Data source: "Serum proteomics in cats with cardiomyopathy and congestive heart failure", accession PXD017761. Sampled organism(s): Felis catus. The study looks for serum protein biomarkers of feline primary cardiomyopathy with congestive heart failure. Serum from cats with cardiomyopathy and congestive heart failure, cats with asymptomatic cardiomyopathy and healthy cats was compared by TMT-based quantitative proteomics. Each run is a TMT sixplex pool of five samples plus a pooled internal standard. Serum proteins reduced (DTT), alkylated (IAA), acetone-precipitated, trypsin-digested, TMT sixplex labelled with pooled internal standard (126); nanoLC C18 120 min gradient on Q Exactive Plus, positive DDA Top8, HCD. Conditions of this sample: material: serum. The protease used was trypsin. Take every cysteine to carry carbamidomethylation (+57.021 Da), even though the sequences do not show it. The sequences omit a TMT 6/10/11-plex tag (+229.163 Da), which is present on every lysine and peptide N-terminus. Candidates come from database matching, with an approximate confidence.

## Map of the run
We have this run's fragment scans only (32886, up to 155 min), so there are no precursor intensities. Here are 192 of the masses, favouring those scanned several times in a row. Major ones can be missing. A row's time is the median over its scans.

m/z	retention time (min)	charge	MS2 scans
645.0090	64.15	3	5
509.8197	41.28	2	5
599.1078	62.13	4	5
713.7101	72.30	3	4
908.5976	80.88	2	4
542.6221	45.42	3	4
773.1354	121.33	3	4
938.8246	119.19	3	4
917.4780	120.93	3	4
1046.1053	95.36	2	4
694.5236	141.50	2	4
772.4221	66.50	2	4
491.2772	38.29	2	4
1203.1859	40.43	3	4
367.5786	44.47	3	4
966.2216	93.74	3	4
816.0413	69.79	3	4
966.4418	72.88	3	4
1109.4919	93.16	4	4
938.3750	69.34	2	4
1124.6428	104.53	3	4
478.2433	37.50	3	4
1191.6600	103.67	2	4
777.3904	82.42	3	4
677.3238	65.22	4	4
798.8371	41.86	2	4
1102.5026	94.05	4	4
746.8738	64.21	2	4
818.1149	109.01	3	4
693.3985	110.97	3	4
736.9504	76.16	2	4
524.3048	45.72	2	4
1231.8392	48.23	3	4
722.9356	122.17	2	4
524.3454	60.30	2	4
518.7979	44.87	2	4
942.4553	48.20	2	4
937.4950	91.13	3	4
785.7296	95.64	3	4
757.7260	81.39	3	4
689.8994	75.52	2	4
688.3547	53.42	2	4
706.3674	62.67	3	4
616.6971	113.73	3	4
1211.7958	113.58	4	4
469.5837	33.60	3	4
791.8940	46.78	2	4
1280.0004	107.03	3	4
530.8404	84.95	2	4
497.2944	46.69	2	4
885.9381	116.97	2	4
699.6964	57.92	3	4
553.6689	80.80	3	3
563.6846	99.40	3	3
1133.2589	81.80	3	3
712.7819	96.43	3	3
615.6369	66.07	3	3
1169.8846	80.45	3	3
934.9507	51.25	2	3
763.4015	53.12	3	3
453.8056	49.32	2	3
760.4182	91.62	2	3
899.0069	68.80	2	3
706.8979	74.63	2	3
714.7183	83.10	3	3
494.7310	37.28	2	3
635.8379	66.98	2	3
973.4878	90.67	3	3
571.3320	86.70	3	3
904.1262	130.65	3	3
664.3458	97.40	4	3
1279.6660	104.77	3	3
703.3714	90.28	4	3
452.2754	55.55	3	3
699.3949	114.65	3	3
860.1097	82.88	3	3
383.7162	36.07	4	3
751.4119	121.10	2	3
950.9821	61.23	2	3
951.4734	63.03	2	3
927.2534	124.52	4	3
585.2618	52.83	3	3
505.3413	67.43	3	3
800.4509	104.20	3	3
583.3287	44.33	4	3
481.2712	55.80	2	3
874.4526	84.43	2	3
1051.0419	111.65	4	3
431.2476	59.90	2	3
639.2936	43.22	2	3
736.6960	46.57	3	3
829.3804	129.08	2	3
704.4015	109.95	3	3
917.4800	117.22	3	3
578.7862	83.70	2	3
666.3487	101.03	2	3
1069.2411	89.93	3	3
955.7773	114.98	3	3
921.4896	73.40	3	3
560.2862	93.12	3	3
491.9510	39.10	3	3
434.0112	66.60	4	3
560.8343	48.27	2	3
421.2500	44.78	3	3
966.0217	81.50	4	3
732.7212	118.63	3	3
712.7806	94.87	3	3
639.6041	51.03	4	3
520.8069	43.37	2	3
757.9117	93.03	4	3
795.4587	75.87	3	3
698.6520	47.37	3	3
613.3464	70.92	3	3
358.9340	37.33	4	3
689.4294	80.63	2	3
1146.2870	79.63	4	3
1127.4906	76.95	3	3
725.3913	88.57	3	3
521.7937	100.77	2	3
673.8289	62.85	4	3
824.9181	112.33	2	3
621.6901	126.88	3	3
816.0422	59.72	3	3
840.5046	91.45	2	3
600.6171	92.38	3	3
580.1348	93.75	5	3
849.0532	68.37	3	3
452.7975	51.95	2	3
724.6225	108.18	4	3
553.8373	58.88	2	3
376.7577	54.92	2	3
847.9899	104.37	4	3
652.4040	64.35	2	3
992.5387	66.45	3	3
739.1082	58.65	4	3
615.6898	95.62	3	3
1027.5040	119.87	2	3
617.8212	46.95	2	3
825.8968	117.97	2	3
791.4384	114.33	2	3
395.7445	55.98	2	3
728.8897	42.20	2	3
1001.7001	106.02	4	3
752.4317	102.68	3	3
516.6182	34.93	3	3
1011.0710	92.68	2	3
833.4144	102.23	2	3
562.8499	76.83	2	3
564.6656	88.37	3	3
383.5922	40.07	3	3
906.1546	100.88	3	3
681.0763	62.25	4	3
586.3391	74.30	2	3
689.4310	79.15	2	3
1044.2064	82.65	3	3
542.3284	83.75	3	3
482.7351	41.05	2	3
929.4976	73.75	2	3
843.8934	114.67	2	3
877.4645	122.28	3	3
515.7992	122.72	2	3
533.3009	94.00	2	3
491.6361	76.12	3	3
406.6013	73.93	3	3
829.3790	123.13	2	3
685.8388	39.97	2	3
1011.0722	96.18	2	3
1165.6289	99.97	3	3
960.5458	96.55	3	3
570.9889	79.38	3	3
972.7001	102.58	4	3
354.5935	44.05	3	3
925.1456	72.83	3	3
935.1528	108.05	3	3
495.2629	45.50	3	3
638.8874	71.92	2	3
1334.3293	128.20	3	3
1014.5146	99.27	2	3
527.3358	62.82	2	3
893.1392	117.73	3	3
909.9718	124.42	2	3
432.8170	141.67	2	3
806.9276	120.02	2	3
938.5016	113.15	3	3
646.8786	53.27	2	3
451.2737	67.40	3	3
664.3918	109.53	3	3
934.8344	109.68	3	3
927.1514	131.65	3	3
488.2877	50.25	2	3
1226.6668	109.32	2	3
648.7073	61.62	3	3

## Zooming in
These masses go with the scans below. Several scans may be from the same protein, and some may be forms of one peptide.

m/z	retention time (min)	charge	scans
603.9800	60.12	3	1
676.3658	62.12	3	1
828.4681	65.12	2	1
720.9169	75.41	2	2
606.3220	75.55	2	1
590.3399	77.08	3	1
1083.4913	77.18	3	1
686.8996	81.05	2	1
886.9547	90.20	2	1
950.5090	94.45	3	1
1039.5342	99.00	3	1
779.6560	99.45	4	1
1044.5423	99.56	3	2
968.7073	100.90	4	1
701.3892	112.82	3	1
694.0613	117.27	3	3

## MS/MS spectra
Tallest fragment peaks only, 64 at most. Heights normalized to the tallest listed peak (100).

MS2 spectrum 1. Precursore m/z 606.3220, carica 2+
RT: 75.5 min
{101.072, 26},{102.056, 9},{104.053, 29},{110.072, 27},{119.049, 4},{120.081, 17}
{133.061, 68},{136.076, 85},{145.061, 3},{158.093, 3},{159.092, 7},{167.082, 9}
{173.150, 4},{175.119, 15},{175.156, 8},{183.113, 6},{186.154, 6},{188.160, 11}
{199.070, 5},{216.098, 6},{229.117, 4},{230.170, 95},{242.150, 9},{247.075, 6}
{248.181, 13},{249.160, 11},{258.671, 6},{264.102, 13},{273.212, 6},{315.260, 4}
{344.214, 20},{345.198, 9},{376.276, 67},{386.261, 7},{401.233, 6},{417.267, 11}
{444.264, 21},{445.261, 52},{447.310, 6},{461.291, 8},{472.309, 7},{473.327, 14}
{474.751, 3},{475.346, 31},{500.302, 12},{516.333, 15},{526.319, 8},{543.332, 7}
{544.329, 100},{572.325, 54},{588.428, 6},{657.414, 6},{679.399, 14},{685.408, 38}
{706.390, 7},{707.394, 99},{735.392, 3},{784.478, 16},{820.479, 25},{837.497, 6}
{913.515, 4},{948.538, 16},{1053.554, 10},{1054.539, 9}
Hits:
* NTVYLQMN (almost certain)
Source protein: IgH variable region (A0A291NGX5)
Fragment matches:
y1	133.061
y2	264.102
b1	344.214
b2	445.261
b3	544.329
b4	707.394
b5	820.479
b6	948.538
y2-NH3	247.075
b3-H2O	526.319
a2	417.267
a3	516.333
a4	679.399
internal LQ	242.150
imm. Q	101.072
imm. M	104.053
imm. Y	136.076
intact tag	230.170

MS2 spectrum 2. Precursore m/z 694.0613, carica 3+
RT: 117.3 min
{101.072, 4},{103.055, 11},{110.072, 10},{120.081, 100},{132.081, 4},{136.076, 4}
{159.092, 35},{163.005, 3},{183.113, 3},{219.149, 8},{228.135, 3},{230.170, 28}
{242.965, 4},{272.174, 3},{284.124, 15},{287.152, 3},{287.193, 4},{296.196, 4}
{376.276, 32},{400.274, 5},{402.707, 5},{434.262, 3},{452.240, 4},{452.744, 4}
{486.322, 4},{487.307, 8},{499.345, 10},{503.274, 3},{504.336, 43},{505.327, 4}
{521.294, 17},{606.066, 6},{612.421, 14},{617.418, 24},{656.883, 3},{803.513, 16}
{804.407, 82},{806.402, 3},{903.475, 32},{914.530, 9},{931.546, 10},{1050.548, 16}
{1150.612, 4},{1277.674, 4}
Hits:
* GFSPADVFVQWLQK (almost certain)
Source protein: Ig-like domain-containing protein (A0ABI7X151)
Fragment matches:
y1	376.276
y2	504.336
y3	617.418
b1	287.193
b2	434.262
b3	521.294
b6	804.407
b7	903.475
b8	1050.548
b10	1277.674
y2-H2O	486.322
y2-NH3	487.307
y5-NH3	914.530
internal VQ	228.135
internal PAD	284.124
imm. Q	101.072
imm. F	120.081
imm. W	159.092
intact tag	230.170

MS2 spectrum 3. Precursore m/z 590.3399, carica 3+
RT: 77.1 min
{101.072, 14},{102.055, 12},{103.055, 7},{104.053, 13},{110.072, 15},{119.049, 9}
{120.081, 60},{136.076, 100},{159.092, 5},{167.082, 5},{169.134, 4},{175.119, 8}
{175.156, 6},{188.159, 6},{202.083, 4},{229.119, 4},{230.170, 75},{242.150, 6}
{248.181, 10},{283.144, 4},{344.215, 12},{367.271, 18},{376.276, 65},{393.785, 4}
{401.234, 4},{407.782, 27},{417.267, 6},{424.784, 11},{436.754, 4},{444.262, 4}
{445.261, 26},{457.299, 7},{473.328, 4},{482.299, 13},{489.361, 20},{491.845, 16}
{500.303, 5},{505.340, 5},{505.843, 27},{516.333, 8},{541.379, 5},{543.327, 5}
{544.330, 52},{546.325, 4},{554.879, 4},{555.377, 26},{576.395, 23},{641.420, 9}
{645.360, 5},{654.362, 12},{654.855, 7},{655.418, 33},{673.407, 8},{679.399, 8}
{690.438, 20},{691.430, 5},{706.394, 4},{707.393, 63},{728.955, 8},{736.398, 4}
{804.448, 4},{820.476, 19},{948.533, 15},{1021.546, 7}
Compared with scan 1, the neutral mass is about 557.37 Da heavier. Shared peaks include that scan's b1, b2, b3, b4, b5 and b6. Moved by the same mass: scan 1's y1 to 690.438 (y4 here).
Hits:
* NTVYLQMNSLK (almost certain)
Source protein: IgH variable region (A0A291NGX5)
Fragment matches:
y1	376.276
y2	489.361
y3	576.395
y4	690.438
b1	344.215
b2	445.261
b3	544.330
b4	707.393
b5	820.476
b6	948.533
y4-NH3	673.407
y5-NH3	804.448
y9-NH3 2+	654.362
a2	417.267
a3	516.333
a4	679.399
internal NS	202.083
internal LQ	242.150
imm. Q	101.072
imm. M	104.053
imm. Y	136.076
intact tag	230.170

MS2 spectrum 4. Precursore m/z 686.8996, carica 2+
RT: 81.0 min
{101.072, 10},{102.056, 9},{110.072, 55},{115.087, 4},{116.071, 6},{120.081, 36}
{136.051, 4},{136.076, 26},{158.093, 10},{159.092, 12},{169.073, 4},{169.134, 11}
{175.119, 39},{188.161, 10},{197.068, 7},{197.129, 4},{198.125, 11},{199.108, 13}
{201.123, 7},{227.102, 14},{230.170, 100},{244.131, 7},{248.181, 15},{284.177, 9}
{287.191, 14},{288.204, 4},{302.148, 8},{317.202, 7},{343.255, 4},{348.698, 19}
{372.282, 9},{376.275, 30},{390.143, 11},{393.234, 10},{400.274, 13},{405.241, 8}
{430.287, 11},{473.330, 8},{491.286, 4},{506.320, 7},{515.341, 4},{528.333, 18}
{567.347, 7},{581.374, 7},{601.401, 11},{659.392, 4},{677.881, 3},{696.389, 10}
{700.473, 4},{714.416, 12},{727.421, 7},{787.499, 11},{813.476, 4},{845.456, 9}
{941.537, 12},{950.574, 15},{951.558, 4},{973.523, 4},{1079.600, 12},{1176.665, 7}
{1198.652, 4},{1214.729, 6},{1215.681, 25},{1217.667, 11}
Hits:
* GLQWVARISN (more likely than not)
Source protein: IgH variable region (A0A291NGX5), if the peptide is right
Fragment matches:
y6	659.392
y7	845.456
y8	973.523
b1	287.191
b2	400.274
b3	528.333
b4	714.416
b5	813.476
b4-H2O	696.389
a2	372.282
parent-H2O 2+	677.881
imm. Q	101.072
imm. W	159.092
intact tag	230.170

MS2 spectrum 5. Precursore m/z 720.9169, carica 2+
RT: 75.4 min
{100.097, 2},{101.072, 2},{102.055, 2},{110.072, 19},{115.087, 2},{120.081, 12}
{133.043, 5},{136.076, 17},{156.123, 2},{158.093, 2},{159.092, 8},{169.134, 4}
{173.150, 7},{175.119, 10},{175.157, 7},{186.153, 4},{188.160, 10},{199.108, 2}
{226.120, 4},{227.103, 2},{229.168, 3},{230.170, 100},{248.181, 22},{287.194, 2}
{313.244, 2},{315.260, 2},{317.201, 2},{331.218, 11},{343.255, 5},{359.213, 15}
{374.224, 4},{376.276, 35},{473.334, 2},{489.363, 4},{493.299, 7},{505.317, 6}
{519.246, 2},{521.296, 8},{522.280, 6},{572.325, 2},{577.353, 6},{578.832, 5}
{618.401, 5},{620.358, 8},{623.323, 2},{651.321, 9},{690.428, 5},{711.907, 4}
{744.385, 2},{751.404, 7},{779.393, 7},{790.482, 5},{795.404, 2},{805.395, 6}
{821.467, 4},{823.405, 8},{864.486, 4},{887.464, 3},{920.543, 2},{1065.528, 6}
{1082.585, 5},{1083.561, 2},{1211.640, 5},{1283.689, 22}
Hits:
* SGFVMLSNK (almost certain)
Source protein: Vitamin K-dependent protein S (PROS1, A0ABI7XN73)
Fragment matches:
y1	376.276
y3	577.353
y4	690.428
y5	821.467
y6	920.543
b1	317.201
b2	374.224
b3	521.296
b4	620.358
b5	751.404
b6	864.486
a3	493.299
parent-H2O 2+	711.907
imm. F	120.081
intact tag	230.170
Likely interfering peptide: EYEATLEK/2 at m/z 720.90, with y2 505.317, b2 522.280, y3 618.401, b3 651.321, y5 790.482, b5 823.405, b7 1065.528

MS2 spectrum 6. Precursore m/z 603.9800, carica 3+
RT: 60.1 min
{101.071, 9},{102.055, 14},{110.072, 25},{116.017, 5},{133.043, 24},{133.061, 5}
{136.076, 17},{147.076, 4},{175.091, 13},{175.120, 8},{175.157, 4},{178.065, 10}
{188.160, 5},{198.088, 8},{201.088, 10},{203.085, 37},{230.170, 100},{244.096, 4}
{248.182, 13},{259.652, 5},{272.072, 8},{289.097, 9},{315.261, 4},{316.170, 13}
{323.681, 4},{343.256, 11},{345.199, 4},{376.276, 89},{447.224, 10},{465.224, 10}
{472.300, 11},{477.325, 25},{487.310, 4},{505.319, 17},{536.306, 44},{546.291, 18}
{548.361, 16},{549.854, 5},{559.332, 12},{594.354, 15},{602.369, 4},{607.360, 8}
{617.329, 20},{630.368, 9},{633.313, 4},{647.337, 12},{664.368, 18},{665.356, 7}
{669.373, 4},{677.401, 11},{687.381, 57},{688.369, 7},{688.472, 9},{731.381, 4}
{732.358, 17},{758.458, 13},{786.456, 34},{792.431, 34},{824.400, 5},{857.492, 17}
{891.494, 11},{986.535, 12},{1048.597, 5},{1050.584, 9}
Hits:
* LESAGVAECQCK (almost certain)
Source protein: Coagulation factor XII (F12, A0ABI7YBM7)
Fragment matches:
y1	376.276
y2	536.306
y3	664.368
y4	824.400
b1	343.256
b2	472.300
b3	559.332
b4	630.368
b5	687.381
b6	786.456
b7	857.492
b8	986.535
y3-NH3	647.337
b5-H2O	669.373
a1	315.261
a4	602.369
a6	758.458
imm. Q	101.071
imm. E	102.055
imm. C(cam)	133.043
intact tag	230.170

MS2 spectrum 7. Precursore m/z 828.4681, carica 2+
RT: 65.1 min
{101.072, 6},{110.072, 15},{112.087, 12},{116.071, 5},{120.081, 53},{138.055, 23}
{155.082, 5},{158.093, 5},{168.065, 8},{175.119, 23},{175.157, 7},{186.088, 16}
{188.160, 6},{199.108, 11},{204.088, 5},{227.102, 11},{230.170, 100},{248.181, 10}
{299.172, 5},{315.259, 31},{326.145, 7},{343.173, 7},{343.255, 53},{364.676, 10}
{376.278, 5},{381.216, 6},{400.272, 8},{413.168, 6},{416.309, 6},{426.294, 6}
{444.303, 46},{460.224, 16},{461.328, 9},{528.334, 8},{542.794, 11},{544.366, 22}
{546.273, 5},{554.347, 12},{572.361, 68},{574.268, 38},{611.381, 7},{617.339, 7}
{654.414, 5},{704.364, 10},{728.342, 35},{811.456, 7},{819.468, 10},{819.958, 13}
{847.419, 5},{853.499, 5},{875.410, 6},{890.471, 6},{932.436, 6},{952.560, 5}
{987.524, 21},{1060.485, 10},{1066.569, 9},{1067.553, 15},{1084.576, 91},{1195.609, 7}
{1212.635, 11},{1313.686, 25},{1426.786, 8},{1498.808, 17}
Hits:
* LTQPPSVSGSLGQR (almost certain)
Source protein: Ig lambda variable (A0A291NHA6)
Fragment matches:
y1	175.119
y6	617.339
y7	704.364
y9	890.471
y10	987.524
y11	1084.576
y11 2+	542.794
y12	1212.635
y13	1313.686
b1	343.255
b2	444.303
b3	572.361
b6	853.499
b7	952.560
y1-NH3	158.093
y3-NH3	343.173
y11-H2O	1066.569
y11-NH3	1067.553
y12-NH3	1195.609
b2-H2O	426.294
b3-H2O	554.347
a1	315.259
a2	416.309
a3	544.366
parent-H2O 2+	819.468
parent-NH3 2+	819.958
internal GQ	186.088
internal LGQ	299.172
internal PPSV	381.216
imm. Q	101.072
imm. R-NH3	112.087
intact tag	230.170

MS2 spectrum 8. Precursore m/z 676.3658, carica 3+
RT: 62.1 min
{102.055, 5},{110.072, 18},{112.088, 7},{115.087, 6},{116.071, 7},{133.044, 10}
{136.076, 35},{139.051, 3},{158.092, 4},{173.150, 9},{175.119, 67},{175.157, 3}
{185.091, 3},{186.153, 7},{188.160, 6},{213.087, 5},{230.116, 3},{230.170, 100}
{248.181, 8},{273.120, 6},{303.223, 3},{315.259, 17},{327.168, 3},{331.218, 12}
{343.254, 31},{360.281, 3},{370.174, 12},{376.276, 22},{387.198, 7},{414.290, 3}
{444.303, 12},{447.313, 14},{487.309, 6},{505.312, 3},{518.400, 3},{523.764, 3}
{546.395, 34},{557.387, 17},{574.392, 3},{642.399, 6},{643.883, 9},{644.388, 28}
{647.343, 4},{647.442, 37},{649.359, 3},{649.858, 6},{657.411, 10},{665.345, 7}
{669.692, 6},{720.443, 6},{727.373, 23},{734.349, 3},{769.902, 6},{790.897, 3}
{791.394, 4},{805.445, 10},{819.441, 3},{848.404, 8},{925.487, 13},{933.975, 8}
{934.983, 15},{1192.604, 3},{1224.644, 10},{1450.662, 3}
Hits:
* TIIYGNSYRPSGVPDR via the M+3 peak (almost certain)
Source protein: Ig lambda variable (A0A291NHB2)
Fragment matches:
y1	175.119
y3	387.198
y7	727.373
y13 2+	734.349
y14 2+	790.897
b1	331.218
b2	444.303
b3	557.387
b4	720.443
b9 2+	649.359
b13 2+	819.441
b15 2+	925.487
y1-NH3	158.092
y2-NH3	273.120
y3-NH3	370.174
y13-NH3	1450.662
a1	303.223
parent-NH3 3+	669.692
imm. R-NH3	112.088
imm. Y	136.076
intact tag	230.170
b9 2+ isotope	649.858
y14 2+ isotope	791.394

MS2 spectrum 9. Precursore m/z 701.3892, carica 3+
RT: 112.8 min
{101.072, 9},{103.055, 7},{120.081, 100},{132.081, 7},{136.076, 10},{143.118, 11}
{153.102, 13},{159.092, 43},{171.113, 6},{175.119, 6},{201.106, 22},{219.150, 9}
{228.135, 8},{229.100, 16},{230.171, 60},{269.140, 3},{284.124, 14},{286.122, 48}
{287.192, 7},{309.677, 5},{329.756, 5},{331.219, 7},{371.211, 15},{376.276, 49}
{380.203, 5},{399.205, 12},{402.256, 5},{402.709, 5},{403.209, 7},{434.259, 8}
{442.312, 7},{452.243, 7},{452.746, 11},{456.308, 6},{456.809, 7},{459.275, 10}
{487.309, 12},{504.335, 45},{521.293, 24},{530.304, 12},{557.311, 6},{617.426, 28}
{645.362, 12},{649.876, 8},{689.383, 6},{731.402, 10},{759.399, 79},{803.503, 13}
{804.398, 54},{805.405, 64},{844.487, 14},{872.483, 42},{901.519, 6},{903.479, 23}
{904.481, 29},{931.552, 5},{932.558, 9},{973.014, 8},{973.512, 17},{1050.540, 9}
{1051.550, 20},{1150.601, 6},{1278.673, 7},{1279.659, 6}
Hits: unidentified

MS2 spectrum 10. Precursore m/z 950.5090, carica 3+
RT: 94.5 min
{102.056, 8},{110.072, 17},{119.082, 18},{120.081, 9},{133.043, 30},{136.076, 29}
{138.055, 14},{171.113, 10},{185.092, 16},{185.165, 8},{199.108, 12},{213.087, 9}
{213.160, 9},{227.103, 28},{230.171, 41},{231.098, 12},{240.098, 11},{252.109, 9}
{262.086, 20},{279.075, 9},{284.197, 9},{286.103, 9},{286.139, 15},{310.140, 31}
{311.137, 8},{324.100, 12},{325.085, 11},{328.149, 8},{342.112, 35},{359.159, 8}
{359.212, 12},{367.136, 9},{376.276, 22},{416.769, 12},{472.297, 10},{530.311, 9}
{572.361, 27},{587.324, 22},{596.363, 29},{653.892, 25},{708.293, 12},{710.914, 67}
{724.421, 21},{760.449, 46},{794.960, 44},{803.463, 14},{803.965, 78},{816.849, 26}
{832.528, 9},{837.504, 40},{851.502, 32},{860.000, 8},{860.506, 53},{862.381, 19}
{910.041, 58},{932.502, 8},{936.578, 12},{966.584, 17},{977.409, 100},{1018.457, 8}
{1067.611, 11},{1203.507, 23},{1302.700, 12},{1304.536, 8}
Hits:
* STGKPTLYNVSLVLSDTATTCY (almost certain)
Source protein: Ig-like domain-containing protein (A0ABI7X151)
Fragment matches:
y2	342.112
b4	832.528
b4 2+	416.769
b7 2+	572.361
b8 2+	653.892
b9 2+	710.914
b10 2+	760.449
b11 2+	803.965
b12 2+	860.506
b13 2+	910.041
b14 2+	966.584
b16 2+	1067.611
y2-H2O	324.100
b11-H2O 2+	794.960
b12-H2O 2+	851.502
imm. C(cam)	133.043
imm. Y	136.076
intact tag	230.171

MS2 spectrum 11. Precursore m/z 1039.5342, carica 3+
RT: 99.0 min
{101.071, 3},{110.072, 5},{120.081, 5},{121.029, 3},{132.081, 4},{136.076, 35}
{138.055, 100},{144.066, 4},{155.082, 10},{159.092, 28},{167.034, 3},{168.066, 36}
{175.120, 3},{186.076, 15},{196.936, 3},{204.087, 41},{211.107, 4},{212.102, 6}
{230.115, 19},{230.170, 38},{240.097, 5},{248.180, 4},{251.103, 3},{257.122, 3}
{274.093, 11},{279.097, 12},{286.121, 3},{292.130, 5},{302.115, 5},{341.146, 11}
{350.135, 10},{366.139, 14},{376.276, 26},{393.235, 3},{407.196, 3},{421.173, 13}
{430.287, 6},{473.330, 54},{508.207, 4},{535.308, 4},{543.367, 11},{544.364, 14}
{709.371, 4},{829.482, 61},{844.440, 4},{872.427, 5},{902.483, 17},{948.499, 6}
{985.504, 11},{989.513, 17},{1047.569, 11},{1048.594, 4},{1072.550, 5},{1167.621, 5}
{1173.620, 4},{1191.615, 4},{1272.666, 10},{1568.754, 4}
Hits:
* VTISCTGVGSYVDWYQ(+0.98)QIPGMAPK (about even)
* VTISCTGVGSYVDWYQQ(+0.98)IPGMAPK (less likely)
* VTISCTGVGSYVDWYQQIPGMAPK via the M+1 peak (less likely)
Either deamidation, or the instrument picked a heavier isotope.
Source protein: Ig lambda variable (A0A291NHB2)
Fragment matches (top candidate):
y1	376.276
y2	473.330
y3	544.364
y6	829.482
b2	430.287
b3	543.367
b7	948.499
b8	1047.569
b10	1191.615
b13	1568.754
b10-H2O	1173.620
internal PGM	286.121
internal YQ(+0.98)Q	421.173
imm. Q	101.071
imm. Y	136.076
imm. W	159.092
intact tag	230.170

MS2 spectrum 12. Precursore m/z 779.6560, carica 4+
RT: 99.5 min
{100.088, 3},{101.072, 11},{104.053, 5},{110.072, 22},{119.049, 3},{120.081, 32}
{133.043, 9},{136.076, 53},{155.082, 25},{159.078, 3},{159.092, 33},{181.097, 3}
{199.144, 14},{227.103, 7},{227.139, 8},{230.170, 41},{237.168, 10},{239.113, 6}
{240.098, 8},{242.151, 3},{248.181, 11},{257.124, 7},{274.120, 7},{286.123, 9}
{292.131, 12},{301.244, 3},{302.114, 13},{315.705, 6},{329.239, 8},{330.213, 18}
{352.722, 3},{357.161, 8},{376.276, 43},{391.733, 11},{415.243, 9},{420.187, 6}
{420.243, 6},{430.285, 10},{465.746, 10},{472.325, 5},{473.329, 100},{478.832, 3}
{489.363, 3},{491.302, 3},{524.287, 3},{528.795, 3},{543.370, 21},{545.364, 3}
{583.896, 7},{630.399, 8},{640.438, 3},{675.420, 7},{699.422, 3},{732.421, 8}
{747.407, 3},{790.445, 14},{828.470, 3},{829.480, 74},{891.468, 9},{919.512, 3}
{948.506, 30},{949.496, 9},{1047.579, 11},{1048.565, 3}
Hits:
* VTISCTGVGSYVDWYQQIPGMAPK (almost certain)
Source protein: Ig lambda variable (A0A291NHB2)
Fragment matches:
y1	376.276
y2	473.329
y2 2+	237.168
y5	732.421
y6	829.480
y6 2+	415.243
b1	329.239
b2	430.285
b3	543.370
b4	630.399
b6	891.468
b7	948.506
b8	1047.579
a1	301.244
internal PG	155.082
internal TG	159.078
internal QI	242.151
internal QQ	257.124
internal DW-CO	274.120
internal PGM	286.123
internal YQ	292.131
internal DW	302.114
internal PGMA	357.161
internal YQQ	420.187
imm. Q	101.072
imm. M	104.053
imm. C(cam)	133.043
imm. Y	136.076
imm. W	159.092
intact tag	230.170

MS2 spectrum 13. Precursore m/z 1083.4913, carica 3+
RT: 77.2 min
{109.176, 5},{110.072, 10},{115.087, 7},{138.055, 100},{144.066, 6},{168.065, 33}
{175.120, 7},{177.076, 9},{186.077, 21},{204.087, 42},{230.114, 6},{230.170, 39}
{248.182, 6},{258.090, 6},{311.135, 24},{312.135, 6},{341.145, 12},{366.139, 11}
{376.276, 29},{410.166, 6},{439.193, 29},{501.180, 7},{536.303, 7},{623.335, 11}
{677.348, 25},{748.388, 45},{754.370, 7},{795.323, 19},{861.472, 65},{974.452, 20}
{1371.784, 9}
Hits:
* SCVTAIPDQCSPLPCNEDGYMSCK via the M+1 peak (more likely than not)
* SCVTAIPDQ(+0.98)CSPLPCNEDGYMSCK (less likely)
Either deamidation, or the instrument picked a heavier isotope.
Source protein: Vitamin K-dependent protein S (PROS1, A0ABI7XN73)
Fragment matches (top candidate):
y1	376.276
y2	536.303
y3	623.335
y4	754.370
y6	974.452
y11 2+	795.323
b4	677.348
b5	748.388
b6	861.472
internal PDQ	341.145
intact tag	230.170

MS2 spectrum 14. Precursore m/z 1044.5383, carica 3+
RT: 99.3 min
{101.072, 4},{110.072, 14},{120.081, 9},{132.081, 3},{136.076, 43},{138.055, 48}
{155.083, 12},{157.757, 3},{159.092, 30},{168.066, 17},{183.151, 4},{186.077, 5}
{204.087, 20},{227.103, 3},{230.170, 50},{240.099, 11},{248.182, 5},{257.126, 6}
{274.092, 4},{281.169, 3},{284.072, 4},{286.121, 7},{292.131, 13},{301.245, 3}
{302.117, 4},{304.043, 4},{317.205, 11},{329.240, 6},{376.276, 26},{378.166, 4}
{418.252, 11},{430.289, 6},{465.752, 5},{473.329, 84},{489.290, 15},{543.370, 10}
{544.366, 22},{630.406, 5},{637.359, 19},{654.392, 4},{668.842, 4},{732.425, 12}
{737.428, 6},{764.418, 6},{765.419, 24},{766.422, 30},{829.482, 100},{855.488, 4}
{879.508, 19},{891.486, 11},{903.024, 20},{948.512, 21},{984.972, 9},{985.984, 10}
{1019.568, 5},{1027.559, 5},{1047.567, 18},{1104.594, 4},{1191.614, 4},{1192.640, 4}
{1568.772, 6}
Relative to scan 12, this peptide measures about 16.00 Da heavier. The peaks in common include that scan's b4, b6, b7, b8, y1, y2, y5 and y6.
Hits:
* VTISCTGVGSYVDW(+15.99)YQQIPGMAPK (almost certain)
Source protein: Ig lambda variable (A0A291NHB2)
Fragment matches:
y1	376.276
y2	473.329
y3	544.366
y5	732.425
y6	829.482
b1	329.240
b2	430.289
b3	543.370
b4	630.406
b6	891.486
b7	948.512
b8	1047.567
b9	1104.594
b10	1191.614
b13	1568.772
a1	301.245
internal PG	155.083
internal QQ	257.126
internal PGM	286.121
internal YQ	292.131
internal YVD	378.166
imm. Q	101.072
imm. Y	136.076
imm. W	159.092
intact tag	230.170

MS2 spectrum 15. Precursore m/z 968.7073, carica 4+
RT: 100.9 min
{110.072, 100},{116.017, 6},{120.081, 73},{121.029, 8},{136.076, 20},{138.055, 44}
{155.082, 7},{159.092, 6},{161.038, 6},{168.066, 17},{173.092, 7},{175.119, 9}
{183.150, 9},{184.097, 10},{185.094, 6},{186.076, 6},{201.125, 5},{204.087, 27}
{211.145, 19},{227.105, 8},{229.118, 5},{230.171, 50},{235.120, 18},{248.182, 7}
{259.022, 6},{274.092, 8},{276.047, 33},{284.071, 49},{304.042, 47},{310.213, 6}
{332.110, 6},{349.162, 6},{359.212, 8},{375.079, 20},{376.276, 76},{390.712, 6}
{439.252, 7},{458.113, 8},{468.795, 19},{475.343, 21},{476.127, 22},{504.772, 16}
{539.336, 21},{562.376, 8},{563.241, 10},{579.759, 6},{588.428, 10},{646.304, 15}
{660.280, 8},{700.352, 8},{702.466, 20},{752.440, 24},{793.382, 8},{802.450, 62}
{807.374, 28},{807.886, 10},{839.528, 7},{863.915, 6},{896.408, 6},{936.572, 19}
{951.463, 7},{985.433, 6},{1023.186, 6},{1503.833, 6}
Hits: unassigned

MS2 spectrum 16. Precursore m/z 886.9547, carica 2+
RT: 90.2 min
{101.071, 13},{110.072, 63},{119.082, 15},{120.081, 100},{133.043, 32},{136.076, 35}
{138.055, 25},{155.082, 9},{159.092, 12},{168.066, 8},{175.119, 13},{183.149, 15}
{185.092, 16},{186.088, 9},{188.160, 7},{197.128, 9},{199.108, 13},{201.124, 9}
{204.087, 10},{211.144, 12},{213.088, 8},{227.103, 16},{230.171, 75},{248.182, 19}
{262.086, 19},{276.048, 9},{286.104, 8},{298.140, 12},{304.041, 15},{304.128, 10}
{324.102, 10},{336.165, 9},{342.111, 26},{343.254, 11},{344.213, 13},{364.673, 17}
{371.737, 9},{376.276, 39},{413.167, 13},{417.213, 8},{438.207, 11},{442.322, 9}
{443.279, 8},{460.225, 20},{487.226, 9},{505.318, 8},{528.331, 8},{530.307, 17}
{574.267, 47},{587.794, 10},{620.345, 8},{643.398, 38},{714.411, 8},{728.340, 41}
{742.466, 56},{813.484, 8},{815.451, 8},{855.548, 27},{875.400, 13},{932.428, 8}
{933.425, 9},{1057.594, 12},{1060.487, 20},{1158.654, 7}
Hits:
* NVSLVLSDTATTCY (almost certain)
Source protein: Ig-like domain-containing protein (A0ABI7X151)
Fragment matches:
y2	342.111
b1	344.213
b2	443.279
b3	530.307
b4	643.398
b5	742.466
b6	855.548
b8	1057.594
b9	1158.654
y2-H2O	324.102
imm. C(cam)	133.043
imm. Y	136.076
intact tag	230.171

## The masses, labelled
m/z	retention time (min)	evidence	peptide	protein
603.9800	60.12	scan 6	LESAGVAECQCK	F12
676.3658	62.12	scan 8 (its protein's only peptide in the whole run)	TIIYGNSYRPSGVPDR via the M+3 peak	Ig lambda variable (A0A291NHB2) (rests on one peptide)
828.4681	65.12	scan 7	LTQPPSVSGSLGQR	Ig lambda variable (A0A291NHA6)
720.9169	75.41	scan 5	SGFVMLSNK	PROS1
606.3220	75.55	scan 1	NTVYLQMN	IgH variable region (A0A291NGX5)
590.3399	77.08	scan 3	NTVYLQMNSLK	IgH variable region (A0A291NGX5)
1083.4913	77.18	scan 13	SCVTAIPDQCSPLPCNEDGYMSCK via the M+1 peak (uncertain)	PROS1
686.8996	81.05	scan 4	GLQWVARISN (uncertain)	IgH variable region (A0A291NGX5), if the peptide is right
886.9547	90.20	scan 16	NVSLVLSDTATTCY	Ig-like domain-containing protein (A0ABI7X151)
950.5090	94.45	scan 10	STGKPTLYNVSLVLSDTATTCY	Ig-like domain-containing protein (A0ABI7X151)
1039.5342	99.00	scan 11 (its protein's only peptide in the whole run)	VTISCTGVGSYVDWYQ(+0.98)QIPGMAPK (uncertain)	Ig lambda variable (A0A291NHB2) (rests on one peptide)
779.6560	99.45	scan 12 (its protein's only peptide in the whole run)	VTISCTGVGSYVDWYQQIPGMAPK	Ig lambda variable (A0A291NHB2) (rests on one peptide)
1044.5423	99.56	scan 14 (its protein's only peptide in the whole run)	VTISCTGVGSYVDW(+15.99)YQQIPGMAPK	Ig lambda variable (A0A291NHB2) (rests on one peptide)
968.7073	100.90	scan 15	unassigned	-
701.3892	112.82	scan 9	unassigned	-
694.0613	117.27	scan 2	GFSPADVFVQWLQK	Ig-like domain-containing protein (A0ABI7X151)

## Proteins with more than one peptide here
- Scans 1 and 3: 2 peptides of IgH variable region (A0A291NGX5). These scans cover residues 96-106 of its 166 residues. Scan 4 may belong here too.
- Scans 2, 10 and 16: 3 peptides of Ig-like domain-containing protein (A0ABI7X151). These scans cover residues 17-30 and 94-115 of its 115 residues.
- Scans 5 and 13: 2 peptides of Vitamin K-dependent protein S (PROS1, A0ABI7XN73). These scans cover residues 154-177 and 230-238 of its 717 residues.
- Scans 8, 11, 12 and 14: 2 peptides of Ig lambda variable (A0A291NHB2). These scans cover residues 37-76 of its 186 residues.